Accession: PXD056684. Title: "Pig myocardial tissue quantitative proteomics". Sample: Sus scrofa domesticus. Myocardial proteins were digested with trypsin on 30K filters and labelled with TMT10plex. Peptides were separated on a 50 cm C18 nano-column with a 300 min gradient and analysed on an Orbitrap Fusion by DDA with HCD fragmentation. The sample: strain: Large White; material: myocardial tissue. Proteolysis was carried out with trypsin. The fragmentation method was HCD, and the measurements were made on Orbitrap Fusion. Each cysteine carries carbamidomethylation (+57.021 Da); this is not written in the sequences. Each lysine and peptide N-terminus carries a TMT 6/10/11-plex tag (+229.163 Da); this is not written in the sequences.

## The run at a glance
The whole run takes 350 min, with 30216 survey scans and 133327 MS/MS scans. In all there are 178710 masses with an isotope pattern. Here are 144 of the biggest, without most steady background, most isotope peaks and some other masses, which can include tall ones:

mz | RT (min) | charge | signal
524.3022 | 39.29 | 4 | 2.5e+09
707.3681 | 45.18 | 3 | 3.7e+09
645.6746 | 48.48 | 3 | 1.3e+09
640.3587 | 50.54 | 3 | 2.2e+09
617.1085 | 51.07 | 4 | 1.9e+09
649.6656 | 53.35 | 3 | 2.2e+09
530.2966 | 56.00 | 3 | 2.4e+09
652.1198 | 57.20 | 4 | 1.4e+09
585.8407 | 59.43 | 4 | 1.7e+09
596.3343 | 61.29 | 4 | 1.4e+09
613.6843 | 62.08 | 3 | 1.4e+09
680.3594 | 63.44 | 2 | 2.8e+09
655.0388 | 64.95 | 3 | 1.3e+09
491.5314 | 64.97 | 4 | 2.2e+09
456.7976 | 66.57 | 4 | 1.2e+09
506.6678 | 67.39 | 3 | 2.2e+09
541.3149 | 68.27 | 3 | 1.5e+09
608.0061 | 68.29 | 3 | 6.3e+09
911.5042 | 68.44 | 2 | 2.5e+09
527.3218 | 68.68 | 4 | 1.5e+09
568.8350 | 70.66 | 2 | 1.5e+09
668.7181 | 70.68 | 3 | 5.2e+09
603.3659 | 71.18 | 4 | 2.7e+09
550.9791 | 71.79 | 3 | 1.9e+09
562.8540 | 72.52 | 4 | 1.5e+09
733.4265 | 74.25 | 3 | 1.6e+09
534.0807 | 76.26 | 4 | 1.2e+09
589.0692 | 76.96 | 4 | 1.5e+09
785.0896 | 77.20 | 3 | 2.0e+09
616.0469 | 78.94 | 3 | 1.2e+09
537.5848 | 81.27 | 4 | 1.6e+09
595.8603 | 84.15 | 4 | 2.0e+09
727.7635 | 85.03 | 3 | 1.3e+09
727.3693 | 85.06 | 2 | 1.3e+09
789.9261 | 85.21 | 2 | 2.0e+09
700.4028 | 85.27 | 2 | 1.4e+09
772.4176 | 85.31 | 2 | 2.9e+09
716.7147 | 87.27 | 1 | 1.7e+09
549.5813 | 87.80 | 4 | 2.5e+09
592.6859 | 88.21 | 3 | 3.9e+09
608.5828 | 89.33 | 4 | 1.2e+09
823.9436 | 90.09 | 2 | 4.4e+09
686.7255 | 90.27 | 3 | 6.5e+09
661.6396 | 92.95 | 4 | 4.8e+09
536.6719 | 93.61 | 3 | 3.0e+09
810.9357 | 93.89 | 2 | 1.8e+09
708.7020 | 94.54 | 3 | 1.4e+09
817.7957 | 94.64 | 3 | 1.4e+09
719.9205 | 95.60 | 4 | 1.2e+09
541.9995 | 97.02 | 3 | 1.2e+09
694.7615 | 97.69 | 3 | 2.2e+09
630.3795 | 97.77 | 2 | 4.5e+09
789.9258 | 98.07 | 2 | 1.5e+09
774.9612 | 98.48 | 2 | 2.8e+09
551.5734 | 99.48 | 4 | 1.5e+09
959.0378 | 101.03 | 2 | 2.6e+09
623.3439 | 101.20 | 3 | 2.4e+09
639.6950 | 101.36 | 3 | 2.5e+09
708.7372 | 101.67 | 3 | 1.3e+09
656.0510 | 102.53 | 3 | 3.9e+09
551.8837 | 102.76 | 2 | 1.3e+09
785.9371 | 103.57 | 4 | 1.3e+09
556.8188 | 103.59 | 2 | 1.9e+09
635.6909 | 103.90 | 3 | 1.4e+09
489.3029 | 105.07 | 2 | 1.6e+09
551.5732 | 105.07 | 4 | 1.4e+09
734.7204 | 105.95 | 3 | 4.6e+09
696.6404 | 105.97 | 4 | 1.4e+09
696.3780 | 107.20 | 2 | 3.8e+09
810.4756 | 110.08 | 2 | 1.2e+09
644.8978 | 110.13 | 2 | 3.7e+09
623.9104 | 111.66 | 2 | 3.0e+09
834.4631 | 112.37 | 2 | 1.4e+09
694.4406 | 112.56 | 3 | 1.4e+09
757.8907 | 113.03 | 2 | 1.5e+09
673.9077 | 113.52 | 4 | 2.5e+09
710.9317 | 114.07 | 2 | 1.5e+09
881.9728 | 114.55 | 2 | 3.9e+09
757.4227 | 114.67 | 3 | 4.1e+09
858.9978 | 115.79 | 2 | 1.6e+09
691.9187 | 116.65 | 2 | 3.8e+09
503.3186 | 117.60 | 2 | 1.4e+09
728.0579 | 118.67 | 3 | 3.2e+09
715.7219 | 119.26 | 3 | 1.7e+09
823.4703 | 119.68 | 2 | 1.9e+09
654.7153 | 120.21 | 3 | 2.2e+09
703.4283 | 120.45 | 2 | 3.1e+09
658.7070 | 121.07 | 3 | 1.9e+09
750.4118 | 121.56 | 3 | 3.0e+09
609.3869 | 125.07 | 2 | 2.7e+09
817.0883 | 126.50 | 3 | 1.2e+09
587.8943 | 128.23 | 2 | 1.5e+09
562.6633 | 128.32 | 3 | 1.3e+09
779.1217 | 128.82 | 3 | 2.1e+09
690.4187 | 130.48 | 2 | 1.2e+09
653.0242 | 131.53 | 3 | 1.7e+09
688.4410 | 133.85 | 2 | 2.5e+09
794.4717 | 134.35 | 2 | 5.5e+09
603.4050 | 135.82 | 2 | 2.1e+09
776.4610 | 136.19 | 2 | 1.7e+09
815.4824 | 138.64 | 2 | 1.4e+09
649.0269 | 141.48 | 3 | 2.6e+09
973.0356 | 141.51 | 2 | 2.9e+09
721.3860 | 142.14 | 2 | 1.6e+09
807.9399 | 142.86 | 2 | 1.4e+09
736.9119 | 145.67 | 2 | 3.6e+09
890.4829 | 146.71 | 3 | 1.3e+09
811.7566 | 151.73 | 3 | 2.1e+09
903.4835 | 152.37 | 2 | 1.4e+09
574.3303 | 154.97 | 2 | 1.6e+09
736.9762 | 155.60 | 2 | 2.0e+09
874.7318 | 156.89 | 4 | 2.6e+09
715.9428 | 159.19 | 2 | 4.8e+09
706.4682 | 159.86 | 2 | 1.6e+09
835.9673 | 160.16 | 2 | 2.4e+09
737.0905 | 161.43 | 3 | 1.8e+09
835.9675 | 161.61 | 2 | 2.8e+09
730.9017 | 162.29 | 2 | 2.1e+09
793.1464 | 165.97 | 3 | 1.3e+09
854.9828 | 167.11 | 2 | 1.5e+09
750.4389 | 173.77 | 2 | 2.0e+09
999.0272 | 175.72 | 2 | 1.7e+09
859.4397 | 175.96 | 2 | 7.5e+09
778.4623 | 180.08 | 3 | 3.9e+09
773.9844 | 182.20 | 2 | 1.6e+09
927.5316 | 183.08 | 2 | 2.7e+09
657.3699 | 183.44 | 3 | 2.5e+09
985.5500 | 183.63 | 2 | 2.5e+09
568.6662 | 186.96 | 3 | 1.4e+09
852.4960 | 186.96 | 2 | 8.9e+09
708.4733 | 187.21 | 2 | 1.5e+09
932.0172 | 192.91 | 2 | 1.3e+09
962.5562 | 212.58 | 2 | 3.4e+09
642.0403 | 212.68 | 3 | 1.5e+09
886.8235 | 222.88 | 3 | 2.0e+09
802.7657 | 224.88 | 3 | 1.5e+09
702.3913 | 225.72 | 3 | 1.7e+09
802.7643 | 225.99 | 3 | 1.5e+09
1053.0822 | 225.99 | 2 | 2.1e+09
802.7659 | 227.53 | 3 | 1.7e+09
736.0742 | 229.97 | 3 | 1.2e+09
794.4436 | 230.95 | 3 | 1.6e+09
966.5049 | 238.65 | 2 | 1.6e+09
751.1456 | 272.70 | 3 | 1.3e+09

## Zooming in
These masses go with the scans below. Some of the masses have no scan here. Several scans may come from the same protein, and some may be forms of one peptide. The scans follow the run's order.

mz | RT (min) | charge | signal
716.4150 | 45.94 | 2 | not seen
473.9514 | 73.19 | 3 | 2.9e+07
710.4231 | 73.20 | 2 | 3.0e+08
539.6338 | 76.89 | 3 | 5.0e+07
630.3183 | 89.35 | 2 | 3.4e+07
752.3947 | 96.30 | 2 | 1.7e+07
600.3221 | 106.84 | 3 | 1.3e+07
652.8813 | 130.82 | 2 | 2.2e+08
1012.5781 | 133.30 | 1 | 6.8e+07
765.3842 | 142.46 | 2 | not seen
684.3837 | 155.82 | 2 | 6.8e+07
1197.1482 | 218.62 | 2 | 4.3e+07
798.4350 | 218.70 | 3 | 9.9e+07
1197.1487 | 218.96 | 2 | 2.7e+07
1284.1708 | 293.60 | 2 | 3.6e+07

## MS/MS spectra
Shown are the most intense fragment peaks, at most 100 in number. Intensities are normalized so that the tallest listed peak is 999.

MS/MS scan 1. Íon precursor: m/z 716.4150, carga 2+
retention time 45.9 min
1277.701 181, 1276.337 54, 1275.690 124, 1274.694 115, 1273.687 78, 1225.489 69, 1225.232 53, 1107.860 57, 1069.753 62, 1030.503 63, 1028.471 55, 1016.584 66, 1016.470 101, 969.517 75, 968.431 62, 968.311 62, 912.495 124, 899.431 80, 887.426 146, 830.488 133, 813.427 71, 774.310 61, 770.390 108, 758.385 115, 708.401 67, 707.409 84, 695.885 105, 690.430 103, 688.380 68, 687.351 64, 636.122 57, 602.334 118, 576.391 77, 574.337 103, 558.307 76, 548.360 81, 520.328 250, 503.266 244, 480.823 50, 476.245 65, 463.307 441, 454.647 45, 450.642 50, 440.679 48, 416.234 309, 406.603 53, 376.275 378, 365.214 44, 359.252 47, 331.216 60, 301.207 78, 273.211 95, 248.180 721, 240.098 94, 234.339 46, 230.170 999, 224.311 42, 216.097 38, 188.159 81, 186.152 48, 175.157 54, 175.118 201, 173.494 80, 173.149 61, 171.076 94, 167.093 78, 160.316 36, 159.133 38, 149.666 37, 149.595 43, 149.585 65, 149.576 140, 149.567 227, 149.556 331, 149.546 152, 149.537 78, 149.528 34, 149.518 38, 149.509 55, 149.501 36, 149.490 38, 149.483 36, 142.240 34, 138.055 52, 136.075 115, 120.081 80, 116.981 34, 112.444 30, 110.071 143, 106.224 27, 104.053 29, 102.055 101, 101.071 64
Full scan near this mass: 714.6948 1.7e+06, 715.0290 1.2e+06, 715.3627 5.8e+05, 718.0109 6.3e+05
Top candidate: ADSVNPVGSK (prob. 0.99)
Annotated peaks: 230.170 [tag ion] | 273.211 [a1] | 301.207 [b1] | 359.252 [y1-NH3] | 376.275 [y1] | 416.234 [b2] | 463.307 [y2] | 503.266 [b3] | 520.328 [y3] | 574.337 [a4] | 602.334 [b4] | 707.409 [precursor-H2O^2] | 813.427 [b6] | 830.488 [y6] | 912.495 [b7] | 969.517 [b8] | 1016.584 [y8]

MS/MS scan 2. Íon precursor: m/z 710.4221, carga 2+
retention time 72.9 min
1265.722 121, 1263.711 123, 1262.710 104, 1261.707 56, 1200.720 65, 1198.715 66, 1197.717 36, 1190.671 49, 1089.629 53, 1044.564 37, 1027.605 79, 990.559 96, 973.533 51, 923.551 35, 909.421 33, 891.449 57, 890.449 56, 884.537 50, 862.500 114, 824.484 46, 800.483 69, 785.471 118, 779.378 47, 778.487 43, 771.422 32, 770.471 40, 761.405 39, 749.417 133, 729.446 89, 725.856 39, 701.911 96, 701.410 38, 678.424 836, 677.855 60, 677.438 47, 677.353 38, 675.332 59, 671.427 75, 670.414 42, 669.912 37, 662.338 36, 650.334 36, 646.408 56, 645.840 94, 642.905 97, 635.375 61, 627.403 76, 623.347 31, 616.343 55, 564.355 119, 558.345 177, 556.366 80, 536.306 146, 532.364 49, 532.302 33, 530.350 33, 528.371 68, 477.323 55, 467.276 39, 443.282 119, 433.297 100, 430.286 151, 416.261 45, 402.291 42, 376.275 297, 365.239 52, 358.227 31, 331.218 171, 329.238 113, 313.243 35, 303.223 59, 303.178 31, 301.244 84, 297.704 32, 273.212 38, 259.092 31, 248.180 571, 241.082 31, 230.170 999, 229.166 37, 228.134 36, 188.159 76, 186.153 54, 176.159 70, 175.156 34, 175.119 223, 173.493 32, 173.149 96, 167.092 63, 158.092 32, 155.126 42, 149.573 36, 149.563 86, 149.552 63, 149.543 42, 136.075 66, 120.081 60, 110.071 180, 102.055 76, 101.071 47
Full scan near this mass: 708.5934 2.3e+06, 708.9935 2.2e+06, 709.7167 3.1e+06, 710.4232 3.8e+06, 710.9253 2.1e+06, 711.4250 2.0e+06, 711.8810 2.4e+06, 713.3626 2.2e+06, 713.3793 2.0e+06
Top candidate: TVQLNVCK (prob. 0.99)
Annotated peaks: 101.071 [Imm-Q] | 230.170 [tag ion] | 303.223 [a1] | 331.218 [b1] | 376.275 [y1] | 402.291 [a2] | 430.286 [b2] | 530.350 [a3] | 536.306 [y2] | 558.345 [b3] | 635.375 [y3] | 671.427 [b4] | 701.911 [precursor-NH3^2] | 749.417 [y4] | 785.471 [b5] | 862.500 [y5] | 884.537 [b6] | 973.533 [y6-NH3] | 990.559 [y6] | 1044.564 [b7] | 1089.629 [y7]

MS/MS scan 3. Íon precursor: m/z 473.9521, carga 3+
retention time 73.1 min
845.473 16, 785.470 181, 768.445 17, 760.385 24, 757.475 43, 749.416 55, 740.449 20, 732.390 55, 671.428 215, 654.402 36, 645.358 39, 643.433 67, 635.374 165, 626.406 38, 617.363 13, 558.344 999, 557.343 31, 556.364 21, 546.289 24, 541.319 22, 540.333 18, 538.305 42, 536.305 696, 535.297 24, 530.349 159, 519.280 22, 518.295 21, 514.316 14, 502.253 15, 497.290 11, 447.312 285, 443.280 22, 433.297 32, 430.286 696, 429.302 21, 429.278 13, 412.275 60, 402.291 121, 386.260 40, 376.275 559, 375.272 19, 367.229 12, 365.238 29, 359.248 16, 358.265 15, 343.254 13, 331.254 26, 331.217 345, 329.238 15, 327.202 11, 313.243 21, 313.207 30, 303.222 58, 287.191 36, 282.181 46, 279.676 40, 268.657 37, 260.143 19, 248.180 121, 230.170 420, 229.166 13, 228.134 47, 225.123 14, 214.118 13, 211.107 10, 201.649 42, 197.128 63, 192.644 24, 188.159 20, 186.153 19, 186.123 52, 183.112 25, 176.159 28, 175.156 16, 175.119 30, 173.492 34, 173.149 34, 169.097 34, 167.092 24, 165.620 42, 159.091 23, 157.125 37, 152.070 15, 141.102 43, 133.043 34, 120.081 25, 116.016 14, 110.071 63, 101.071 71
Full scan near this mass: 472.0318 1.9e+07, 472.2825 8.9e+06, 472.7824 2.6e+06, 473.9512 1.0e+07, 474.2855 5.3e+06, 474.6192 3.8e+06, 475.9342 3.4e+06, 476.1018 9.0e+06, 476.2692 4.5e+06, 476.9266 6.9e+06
Same neutral mass as scan 2, at another charge and at about the same time. Shared peaks include scan 2's b2, b3, b4, b5, y1, y2, y3 and y4.
Top candidate: TVQLNVCK (prob. 0.99)
Annotated peaks: 101.071 [Imm-Q] | 133.043 [Imm-C(cam)] | 186.123 [internal-NV-CO] | 214.118 [internal-NV] | 228.134 [internal-VQ] | 230.170 [tag ion] | 260.143 [y2-NH3^2] | 268.657 [y2^2] | 303.222 [a1] | 327.202 [internal-LNV] | 331.217 [b1] | 358.265 [y1-H2O] | 359.248 [y1-NH3] | 376.275 [y1] | 402.291 [a2] | 412.275 [b2-H2O] | 430.286 [b2] | 518.295 [y2-H2O] | 519.280 [y2-NH3] | 530.349 [a3] | 536.305 [y2] | 540.333 [b3-H2O] | 541.319 [b3-NH3] | 558.344 [b3] | 617.363 [y3-H2O] | 635.374 [y3] | 643.433 [a4] | 654.402 [b4-NH3] | 671.428 [b4] | 732.390 [y4-NH3] | 749.416 [y4] | 757.475 [a5] | 768.445 [b5-NH3] | 785.470 [b5] | 845.473 [y5-NH3]

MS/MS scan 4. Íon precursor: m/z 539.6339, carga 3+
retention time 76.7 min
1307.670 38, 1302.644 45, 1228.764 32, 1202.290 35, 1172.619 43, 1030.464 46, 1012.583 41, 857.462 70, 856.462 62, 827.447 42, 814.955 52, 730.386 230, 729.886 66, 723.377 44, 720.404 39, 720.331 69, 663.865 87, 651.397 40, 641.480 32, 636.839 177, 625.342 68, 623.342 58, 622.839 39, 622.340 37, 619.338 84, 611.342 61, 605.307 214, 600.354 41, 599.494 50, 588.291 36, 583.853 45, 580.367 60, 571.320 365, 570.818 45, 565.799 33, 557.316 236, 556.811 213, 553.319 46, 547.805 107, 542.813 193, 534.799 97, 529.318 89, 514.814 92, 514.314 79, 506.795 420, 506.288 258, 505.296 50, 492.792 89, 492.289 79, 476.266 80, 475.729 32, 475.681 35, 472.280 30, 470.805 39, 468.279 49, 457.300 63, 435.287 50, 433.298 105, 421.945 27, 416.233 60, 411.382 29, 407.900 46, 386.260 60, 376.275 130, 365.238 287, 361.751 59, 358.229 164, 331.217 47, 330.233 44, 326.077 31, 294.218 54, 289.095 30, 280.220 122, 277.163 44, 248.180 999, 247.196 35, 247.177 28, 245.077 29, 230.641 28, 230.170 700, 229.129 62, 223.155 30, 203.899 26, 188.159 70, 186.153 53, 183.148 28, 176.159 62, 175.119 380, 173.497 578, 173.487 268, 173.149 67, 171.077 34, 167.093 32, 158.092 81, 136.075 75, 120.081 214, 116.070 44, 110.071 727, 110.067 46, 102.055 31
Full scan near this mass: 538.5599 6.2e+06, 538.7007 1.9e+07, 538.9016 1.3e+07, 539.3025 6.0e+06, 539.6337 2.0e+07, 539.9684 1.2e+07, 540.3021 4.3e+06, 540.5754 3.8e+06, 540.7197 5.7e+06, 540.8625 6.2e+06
Top candidate: KYFDEMVAR (prob. 0.99)
Annotated peaks: 102.055 [Imm-E] | 120.081 [Imm-F] | 136.075 [Imm-Y] | 158.092 [y1-NH3] | 175.119 [y1] | 229.129 [y2-NH3] | 230.170 [tag ion] | 294.218 [b1^2] | 476.266 [y4] | 506.795 [b4^2] | 571.320 [b5^2] | 605.307 [y5] | 636.839 [b6^2] | 720.331 [y6] | 1012.583 [b4] | 1030.464 [y8]

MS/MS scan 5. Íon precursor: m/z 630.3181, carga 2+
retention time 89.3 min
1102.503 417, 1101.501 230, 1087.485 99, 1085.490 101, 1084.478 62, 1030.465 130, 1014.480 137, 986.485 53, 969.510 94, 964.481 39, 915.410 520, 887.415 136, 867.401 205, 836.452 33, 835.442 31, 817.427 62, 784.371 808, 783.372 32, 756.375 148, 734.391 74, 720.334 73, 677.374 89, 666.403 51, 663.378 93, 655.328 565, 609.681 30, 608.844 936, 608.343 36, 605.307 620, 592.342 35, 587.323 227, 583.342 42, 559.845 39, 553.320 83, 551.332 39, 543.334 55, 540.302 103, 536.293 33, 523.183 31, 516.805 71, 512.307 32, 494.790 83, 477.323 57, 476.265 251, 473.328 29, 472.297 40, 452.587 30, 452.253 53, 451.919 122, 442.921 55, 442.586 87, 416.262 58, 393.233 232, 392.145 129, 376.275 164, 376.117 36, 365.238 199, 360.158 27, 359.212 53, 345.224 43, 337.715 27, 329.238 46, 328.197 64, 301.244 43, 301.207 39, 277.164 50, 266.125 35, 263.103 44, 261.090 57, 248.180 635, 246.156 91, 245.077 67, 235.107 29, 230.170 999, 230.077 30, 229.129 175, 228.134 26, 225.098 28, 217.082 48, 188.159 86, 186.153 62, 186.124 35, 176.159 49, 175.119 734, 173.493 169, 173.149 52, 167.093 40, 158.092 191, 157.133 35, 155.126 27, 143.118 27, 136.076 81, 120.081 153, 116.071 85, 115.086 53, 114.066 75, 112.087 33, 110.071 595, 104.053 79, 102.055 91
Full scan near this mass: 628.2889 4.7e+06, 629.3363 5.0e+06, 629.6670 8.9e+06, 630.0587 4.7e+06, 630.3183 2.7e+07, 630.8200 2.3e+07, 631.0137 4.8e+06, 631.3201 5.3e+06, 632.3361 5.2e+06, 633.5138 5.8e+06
Compared with scan 4, this peptide measures about 357.26 Da lighter. Shared peaks include scan 4's y1, y4, y5 and y6. Moved by the same mass: scan 4's b4 to 655.328 (b3 here).
Top candidate: YFDEMVAR (prob. 0.99)
Annotated peaks: 102.055 [Imm-E] | 104.053 [Imm-M] | 112.087 [Imm-R-NH3] | 120.081 [Imm-F] | 136.076 [Imm-Y] | 158.092 [y1-NH3] | 175.119 [y1] | 229.129 [y2-NH3] | 230.170 [tag ion] | 246.156 [y2] | 328.197 [y3-NH3] | 345.224 [y3] | 360.158 [internal-EMV] | 365.238 [a1] | 376.117 [internal-DEM] | 392.145 [internal-FDE] | 393.233 [b1] | 476.265 [y4] | 512.307 [a2] | 523.183 [internal-FDEM] | 540.302 [b2] | 605.307 [y5] | 655.328 [b3] | 720.334 [y6] | 756.375 [a4] | 784.371 [b4] | 867.401 [y7] | 887.415 [a5] | 915.410 [b5] | 986.485 [a6] | 1014.480 [b6]

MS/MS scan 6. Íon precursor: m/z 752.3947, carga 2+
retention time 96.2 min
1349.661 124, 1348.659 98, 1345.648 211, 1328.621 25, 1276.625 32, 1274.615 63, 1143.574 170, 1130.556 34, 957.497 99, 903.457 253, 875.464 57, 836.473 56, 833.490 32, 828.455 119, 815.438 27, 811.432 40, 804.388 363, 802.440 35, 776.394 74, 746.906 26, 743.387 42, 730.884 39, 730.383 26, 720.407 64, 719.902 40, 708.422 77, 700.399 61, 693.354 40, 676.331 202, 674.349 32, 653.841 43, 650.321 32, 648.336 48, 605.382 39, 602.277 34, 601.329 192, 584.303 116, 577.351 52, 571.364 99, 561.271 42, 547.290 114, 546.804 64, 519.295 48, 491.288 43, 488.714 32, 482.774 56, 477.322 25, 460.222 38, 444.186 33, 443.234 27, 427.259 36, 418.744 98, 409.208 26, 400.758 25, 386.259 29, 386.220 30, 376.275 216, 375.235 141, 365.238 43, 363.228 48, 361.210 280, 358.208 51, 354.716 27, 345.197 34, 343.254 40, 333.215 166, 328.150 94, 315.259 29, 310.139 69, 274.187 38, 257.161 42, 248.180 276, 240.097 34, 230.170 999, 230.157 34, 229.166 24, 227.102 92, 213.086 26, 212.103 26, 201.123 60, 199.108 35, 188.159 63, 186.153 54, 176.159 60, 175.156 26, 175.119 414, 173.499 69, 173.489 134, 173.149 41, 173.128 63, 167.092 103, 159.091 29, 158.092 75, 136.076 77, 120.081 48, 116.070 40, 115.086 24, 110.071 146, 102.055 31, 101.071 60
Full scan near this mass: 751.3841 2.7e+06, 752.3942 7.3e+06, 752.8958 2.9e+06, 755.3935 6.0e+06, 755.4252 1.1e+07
Top candidate: MWEQVPETVR (prob. 0.99)
Annotated peaks: 101.071 [Imm-Q] | 102.055 [Imm-E] | 158.092 [y1-NH3] | 159.091 [Imm-W] | 175.119 [y1] | 230.170 [tag ion] | 257.161 [y2-NH3] | 274.187 [y2] | 310.139 [internal-PET-H2O] | 328.150 [internal-PET] | 333.215 [a1] | 358.208 [y3-NH3] | 361.210 [b1] | 375.235 [y3] | 444.186 [internal-WEQ] | 519.295 [a2] | 547.290 [b2] | 584.303 [y5-NH3] | 601.329 [y5] | 648.336 [a3] | 676.331 [b3] | 700.399 [y6] | 743.387 [precursor-H2O^2] | 776.394 [a4] | 804.388 [b4] | 811.432 [y7-NH3] | 828.455 [y7] | 875.464 [a5] | 903.457 [b5] | 957.497 [y8] | 1143.574 [y9]

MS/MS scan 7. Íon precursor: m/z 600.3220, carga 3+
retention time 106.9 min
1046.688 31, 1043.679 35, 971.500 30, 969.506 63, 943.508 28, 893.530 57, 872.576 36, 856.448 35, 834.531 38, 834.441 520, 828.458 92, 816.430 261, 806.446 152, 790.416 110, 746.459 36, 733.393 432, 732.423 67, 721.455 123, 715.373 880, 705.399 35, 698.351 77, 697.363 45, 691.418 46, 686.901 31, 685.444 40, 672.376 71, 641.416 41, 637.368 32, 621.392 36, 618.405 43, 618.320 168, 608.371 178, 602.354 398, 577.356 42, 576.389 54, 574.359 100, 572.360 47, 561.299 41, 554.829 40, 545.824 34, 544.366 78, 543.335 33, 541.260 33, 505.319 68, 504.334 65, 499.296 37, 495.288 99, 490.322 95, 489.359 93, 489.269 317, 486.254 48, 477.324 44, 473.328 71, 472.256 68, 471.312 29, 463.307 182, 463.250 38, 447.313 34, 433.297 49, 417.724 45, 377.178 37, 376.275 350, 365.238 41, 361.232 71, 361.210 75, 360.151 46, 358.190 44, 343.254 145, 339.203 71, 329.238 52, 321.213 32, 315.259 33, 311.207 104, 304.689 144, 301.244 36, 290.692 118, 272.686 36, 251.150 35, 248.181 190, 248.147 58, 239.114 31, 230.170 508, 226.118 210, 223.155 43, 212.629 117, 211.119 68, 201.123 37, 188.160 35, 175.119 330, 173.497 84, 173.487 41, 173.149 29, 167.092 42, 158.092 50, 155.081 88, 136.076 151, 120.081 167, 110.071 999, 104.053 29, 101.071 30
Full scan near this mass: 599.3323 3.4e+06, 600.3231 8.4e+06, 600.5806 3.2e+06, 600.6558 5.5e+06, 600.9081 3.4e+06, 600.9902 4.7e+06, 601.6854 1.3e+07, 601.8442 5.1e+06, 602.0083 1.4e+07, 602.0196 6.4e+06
Top candidate: MQIMTHLPGAISDR (prob. 0.99)
Annotated peaks: 101.071 [Imm-Q] | 104.053 [Imm-M] | 110.071 [Imm-H] | 155.081 [internal-PG] | 158.092 [y1-NH3] | 175.119 [y1] | 201.123 [internal-IS] | 211.119 [internal-TH-CO] | 223.155 [internal-HL-CO] | 226.118 [internal-PGA] | 230.170 [tag ion] | 239.114 [internal-TH] | 251.150 [internal-HL] | 339.203 [internal-LPGA] | 358.190 [y7^2] | 360.151 [y3-NH3] | 361.210 [b1] | 377.178 [y3] | 486.254 [b6^2] | 489.269 [b2] | 541.260 [internal-PGAISD] | 561.299 [y5] | 574.359 [a3] | 602.354 [b3] | 618.320 [y6] | 697.363 [y7-H2O] | 698.351 [y7-NH3] | 705.399 [a4] | 715.373 [y7] | 733.393 [b4] | 806.446 [a5] | 816.430 [b5-H2O] | 828.458 [y8] | 834.441 [b5] | 943.508 [a6] | 971.500 [b6]

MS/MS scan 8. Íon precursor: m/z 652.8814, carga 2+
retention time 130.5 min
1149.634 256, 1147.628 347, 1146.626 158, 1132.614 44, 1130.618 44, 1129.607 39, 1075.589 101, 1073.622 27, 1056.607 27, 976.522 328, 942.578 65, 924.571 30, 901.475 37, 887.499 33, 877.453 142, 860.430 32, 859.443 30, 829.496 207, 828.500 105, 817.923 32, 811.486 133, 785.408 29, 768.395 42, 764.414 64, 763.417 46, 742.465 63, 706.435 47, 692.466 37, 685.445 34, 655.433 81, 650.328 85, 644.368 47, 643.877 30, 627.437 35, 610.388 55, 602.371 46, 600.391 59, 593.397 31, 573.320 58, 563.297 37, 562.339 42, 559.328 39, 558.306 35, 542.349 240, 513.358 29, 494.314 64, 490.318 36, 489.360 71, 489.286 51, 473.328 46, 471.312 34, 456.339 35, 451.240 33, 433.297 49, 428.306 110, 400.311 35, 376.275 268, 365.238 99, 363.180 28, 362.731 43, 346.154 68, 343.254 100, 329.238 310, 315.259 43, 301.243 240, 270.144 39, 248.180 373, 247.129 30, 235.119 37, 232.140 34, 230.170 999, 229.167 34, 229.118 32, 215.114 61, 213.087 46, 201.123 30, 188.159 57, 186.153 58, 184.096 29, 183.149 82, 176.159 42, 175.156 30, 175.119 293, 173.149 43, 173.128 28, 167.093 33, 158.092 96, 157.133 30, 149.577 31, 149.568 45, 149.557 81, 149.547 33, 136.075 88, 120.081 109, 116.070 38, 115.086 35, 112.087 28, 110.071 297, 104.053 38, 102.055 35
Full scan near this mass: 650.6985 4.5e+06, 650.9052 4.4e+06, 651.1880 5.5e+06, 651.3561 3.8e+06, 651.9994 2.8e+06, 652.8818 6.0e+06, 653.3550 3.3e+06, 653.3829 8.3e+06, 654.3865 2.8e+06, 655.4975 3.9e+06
Top candidate: VVNISSIMGR (prob. 0.99)
Annotated peaks: 104.053 [Imm-M] | 112.087 [Imm-R-NH3] | 158.092 [y1-NH3] | 175.119 [y1] | 215.114 [y2-NH3] | 230.170 [tag ion] | 232.140 [y2] | 301.243 [a1] | 329.238 [b1] | 346.154 [y3-NH3] | 363.180 [y3] | 400.311 [a2] | 428.306 [b2] | 542.349 [b3] | 563.297 [y5] | 627.437 [a4] | 643.877 [precursor-H2O^2] | 644.368 [precursor-NH3^2] | 650.328 [y6] | 655.433 [b4] | 742.465 [b5] | 763.417 [y7] | 811.486 [b6-H2O] | 829.496 [b6] | 859.443 [y8-H2O] | 860.430 [y8-NH3] | 877.453 [y8] | 924.571 [b7-H2O] | 942.578 [b7] | 976.522 [y9] | 1073.622 [b8]

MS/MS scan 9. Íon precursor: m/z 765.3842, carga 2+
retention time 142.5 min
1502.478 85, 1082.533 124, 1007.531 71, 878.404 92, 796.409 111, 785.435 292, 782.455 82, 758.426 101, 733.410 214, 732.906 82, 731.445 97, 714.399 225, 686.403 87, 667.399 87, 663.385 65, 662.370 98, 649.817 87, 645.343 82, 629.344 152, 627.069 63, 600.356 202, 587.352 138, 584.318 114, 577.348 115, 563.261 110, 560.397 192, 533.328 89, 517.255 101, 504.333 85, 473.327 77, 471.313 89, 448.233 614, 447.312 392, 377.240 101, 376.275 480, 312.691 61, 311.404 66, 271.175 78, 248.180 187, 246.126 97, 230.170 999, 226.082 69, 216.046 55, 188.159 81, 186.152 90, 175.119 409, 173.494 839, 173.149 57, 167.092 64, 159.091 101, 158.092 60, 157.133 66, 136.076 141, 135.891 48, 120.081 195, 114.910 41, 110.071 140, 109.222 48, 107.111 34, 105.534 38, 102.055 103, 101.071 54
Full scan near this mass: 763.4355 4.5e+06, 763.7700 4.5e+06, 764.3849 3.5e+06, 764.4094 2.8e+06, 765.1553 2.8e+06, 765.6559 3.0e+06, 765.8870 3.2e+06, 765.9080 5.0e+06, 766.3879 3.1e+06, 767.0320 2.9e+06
Top candidate: FGVEAFSDCLR (prob. 0.99)
Annotated peaks: 102.055 [Imm-E] | 120.081 [Imm-F] | 158.092 [y1-NH3] | 175.119 [y1] | 230.170 [tag ion] | 271.175 [y2-NH3] | 377.240 [b1] | 448.233 [y3] | 533.328 [b3] | 563.261 [y4] | 662.370 [b4] | 733.410 [b5] | 1082.533 [b8]

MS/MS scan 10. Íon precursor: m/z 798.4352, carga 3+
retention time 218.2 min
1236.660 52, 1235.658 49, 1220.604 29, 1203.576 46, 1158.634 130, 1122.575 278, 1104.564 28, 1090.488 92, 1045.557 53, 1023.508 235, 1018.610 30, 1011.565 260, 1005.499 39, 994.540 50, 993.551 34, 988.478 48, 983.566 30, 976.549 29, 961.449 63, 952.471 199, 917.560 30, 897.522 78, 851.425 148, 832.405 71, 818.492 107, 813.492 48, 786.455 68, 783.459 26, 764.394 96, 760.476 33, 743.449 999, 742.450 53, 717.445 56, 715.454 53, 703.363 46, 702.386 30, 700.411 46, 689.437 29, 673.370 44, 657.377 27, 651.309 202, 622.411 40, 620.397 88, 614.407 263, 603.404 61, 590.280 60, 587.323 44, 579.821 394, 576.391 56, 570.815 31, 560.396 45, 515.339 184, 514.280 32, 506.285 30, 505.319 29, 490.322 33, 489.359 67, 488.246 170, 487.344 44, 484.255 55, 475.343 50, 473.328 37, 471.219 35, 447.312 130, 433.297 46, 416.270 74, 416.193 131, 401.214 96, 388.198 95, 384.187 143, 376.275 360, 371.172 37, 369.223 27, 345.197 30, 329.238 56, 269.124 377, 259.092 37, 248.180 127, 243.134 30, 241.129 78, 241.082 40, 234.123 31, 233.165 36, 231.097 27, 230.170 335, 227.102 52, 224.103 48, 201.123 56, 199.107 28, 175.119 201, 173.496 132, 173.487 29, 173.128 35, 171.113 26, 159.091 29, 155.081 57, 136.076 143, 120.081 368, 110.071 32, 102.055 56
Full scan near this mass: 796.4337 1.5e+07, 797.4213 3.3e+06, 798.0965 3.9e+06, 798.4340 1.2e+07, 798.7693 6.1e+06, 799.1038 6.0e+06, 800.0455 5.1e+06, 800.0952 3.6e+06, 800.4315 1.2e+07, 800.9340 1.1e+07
Top candidate: VSVVEPGNFIVATSLYSPER (prob. 0.99)
Annotated peaks: 102.055 [Imm-E] | 120.081 [Imm-F] | 136.076 [Imm-Y] | 155.081 [internal-PG] | 171.113 [internal-VA] | 173.128 [internal-SL-CO] | 175.119 [y1] | 199.107 [internal-EP-CO] | 201.123 [internal-SL] | 227.102 [internal-EP] | 230.170 [tag ion] | 269.124 [internal-PGN] | 329.238 [b1] | 384.187 [y3-NH3] | 401.214 [y3] | 416.193 [internal-PGNF] | 416.270 [b2] | 471.219 [y4-NH3] | 487.344 [a3] | 488.246 [y4] | 515.339 [b3] | 614.407 [b4] | 651.309 [y5] | 715.454 [a5] | 743.449 [b5] | 764.394 [y6] | 851.425 [y7] | 897.522 [b7] | 952.471 [y8] | 983.566 [a8] | 993.551 [b8-H2O] | 994.540 [b8-NH3] | 1005.499 [y9-H2O] | 1011.565 [b8] | 1023.508 [y9] | 1104.564 [y10-H2O] | 1122.575 [y10] | 1158.634 [b9] | 1235.658 [y11] | 1236.660 [y11 iso1]

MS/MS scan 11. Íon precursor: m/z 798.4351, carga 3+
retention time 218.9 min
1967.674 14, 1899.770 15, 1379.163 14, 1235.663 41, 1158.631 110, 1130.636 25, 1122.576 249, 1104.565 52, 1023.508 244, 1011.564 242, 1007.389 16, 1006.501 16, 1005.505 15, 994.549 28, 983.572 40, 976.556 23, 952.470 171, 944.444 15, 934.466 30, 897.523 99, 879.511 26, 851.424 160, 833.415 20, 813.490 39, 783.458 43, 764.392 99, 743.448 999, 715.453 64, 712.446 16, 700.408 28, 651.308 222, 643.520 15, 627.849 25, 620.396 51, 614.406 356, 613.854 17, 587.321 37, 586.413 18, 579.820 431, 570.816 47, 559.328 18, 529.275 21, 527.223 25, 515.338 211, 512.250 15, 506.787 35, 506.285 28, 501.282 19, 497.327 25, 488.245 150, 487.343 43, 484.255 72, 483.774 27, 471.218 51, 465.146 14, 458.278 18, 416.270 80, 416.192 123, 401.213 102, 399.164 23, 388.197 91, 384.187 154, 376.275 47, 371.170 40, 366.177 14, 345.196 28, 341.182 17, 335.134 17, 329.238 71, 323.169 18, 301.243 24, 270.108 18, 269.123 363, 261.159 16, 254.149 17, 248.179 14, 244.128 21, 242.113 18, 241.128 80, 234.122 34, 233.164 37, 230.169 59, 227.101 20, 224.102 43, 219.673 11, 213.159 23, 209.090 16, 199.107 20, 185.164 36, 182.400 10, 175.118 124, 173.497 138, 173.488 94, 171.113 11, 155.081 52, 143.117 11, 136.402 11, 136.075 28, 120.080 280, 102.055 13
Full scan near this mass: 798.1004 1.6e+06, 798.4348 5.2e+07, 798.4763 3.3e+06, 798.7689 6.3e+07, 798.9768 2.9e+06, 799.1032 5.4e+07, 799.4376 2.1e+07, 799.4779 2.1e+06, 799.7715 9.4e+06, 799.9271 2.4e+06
Same precursor as scan 10. The peaks in common include that scan's y4, y5, y6, y7, y8, y9, y10 and y11.
Top candidate: VSVVEPGNFIVATSLYSPER (prob. 0.99)
Annotated peaks: 102.055 [Imm-E] | 120.080 [Imm-F] | 136.075 [Imm-Y] | 143.117 [internal-VA-CO] | 155.081 [internal-PG] | 171.113 [internal-VA] | 175.118 [y1] | 185.164 [internal-IV-CO] | 199.107 [internal-EP-CO] | 209.090 [internal-EP-H2O] | 213.159 [internal-IV] | 227.101 [internal-EP] | 230.169 [tag ion] | 233.164 [internal-FI-CO] | 261.159 [internal-FI] | 269.123 [internal-PGN] | 301.243 [a1] | 329.238 [b1] | 384.187 [y3-NH3] | 401.213 [y3] | 416.192 [internal-PGNF] | 416.270 [b2] | 471.218 [y4-NH3] | 487.343 [a3] | 488.245 [y4] | 497.327 [b3-H2O] | 515.338 [b3] | 529.275 [internal-PGNFI] | 586.413 [a4] | 614.406 [b4] | 651.308 [y5] | 715.453 [a5] | 743.448 [b5] | 764.392 [y6] | 833.415 [y7-H2O] | 851.424 [y7] | 879.511 [b7-H2O] | 897.523 [b7] | 934.466 [y8-H2O] | 952.470 [y8] | 983.572 [a8] | 1005.505 [y9-H2O] | 1006.501 [y9-H2O iso1] | 1011.564 [b8] | 1023.508 [y9] | 1104.565 [y10-H2O] | 1122.576 [y10] | 1130.636 [a9] | 1158.631 [b9] | 1235.663 [y11]

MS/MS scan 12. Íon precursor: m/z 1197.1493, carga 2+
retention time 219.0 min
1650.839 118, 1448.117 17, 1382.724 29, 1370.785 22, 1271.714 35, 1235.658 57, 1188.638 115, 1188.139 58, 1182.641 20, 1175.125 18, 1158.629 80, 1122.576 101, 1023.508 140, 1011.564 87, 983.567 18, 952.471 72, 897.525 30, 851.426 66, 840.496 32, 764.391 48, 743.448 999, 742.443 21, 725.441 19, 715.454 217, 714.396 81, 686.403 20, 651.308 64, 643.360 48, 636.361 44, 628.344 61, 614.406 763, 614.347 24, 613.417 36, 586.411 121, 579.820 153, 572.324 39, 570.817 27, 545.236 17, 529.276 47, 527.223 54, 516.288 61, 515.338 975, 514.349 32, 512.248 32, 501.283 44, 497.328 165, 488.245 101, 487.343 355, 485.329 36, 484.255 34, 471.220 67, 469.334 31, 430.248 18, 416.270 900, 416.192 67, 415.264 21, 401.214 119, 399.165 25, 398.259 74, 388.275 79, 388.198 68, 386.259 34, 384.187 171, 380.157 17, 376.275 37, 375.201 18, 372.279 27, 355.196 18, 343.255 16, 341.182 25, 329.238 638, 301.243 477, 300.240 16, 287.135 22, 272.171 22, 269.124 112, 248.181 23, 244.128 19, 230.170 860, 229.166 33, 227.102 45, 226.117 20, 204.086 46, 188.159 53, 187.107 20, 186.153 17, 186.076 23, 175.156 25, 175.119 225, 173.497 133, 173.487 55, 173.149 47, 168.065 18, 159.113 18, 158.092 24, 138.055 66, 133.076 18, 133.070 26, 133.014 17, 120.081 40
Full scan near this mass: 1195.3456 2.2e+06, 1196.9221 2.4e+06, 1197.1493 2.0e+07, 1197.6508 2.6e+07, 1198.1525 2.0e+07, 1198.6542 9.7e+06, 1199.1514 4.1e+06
Same neutral mass as scan 10, at another charge. The peaks in common include scan 10's y4, y5, y6, y7, y8, y9, y10 and y11.
Top candidate: VSVVEPGNFIVATSLYSPER (prob. 0.99)
Annotated peaks: 120.081 [Imm-F] | 158.092 [y1-NH3] | 159.113 [internal-SV-CO] | 175.119 [y1] | 187.107 [internal-SV] | 227.102 [internal-EP] | 230.170 [tag ion] | 269.124 [internal-PGN] | 287.135 [y2-NH3] | 301.243 [a1] | 329.238 [b1] | 375.201 [internal-NFI] | 384.187 [y3-NH3] | 388.275 [a2] | 398.259 [b2-H2O] | 401.214 [y3] | 416.192 [internal-PGNF] | 416.270 [b2] | 471.220 [y4-NH3] | 487.343 [a3] | 488.245 [y4] | 497.328 [b3-H2O] | 515.338 [b3] | 529.276 [internal-PGNFI] | 586.411 [a4] | 614.406 [b4] | 628.344 [internal-PGNFIV] | 651.308 [y5] | 715.454 [a5] | 725.441 [b5-H2O] | 743.448 [b5] | 764.391 [y6] | 840.496 [b6] | 851.426 [y7] | 897.525 [b7] | 952.471 [y8] | 983.567 [a8] | 1011.564 [b8] | 1023.508 [y9] | 1122.576 [y10] | 1158.629 [b9] | 1188.139 [precursor-H2O^2] | 1188.638 [precursor-NH3^2] | 1235.658 [y11] | 1271.714 [b10] | 1370.785 [b11] | 1382.724 [y12] | 1650.839 [y15]

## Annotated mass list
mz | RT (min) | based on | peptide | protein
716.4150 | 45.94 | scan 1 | ADSVNPVGSK | D-beta-hydroxybutyrate dehydrogenase, mitochondrial (A0A8D0WYM6)
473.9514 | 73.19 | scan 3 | TVQLNVCK | D-beta-hydroxybutyrate dehydrogenase, mitochondrial (A0A8D0WYM6)
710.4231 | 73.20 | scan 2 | TVQLNVCK | D-beta-hydroxybutyrate dehydrogenase, mitochondrial (A0A8D0WYM6)
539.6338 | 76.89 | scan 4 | KYFDEMVAR | D-beta-hydroxybutyrate dehydrogenase, mitochondrial (A0A8D0WYM6)
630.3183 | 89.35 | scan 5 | YFDEMVAR | D-beta-hydroxybutyrate dehydrogenase, mitochondrial (A0A8D0WYM6)
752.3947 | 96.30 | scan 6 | MWEQVPETVR | D-beta-hydroxybutyrate dehydrogenase, mitochondrial (A0A8D0WYM6)
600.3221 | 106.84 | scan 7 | MQIMTHLPGAISDR | D-beta-hydroxybutyrate dehydrogenase, mitochondrial (A0A8D0WYM6)
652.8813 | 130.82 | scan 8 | VVNISSIMGR | D-beta-hydroxybutyrate dehydrogenase, mitochondrial (A0A8D0WYM6)
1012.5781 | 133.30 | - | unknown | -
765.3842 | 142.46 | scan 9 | FGVEAFSDCLR | D-beta-hydroxybutyrate dehydrogenase, mitochondrial (A0A8D0WYM6)
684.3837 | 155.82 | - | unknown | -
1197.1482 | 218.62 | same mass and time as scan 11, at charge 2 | VSVVEPGNFIVATSLYSPER | D-beta-hydroxybutyrate dehydrogenase, mitochondrial (A0A8D0WYM6)
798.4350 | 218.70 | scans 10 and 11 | VSVVEPGNFIVATSLYSPER | D-beta-hydroxybutyrate dehydrogenase, mitochondrial (A0A8D0WYM6)
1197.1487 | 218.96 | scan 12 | VSVVEPGNFIVATSLYSPER | D-beta-hydroxybutyrate dehydrogenase, mitochondrial (A0A8D0WYM6)
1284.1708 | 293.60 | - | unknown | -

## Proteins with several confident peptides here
- Scans 1, 2, 3, 4, 5, 6, 7, 8, 9, 10, 11 and 12: 9 peptides of D-beta-hydroxybutyrate dehydrogenase, mitochondrial (A0A8D0WYM6). These scans cover residues 50-59, 112-119, 193-202, 216-226, 236-255, 263-272, 278-286 and 329-342 of its 346 residues.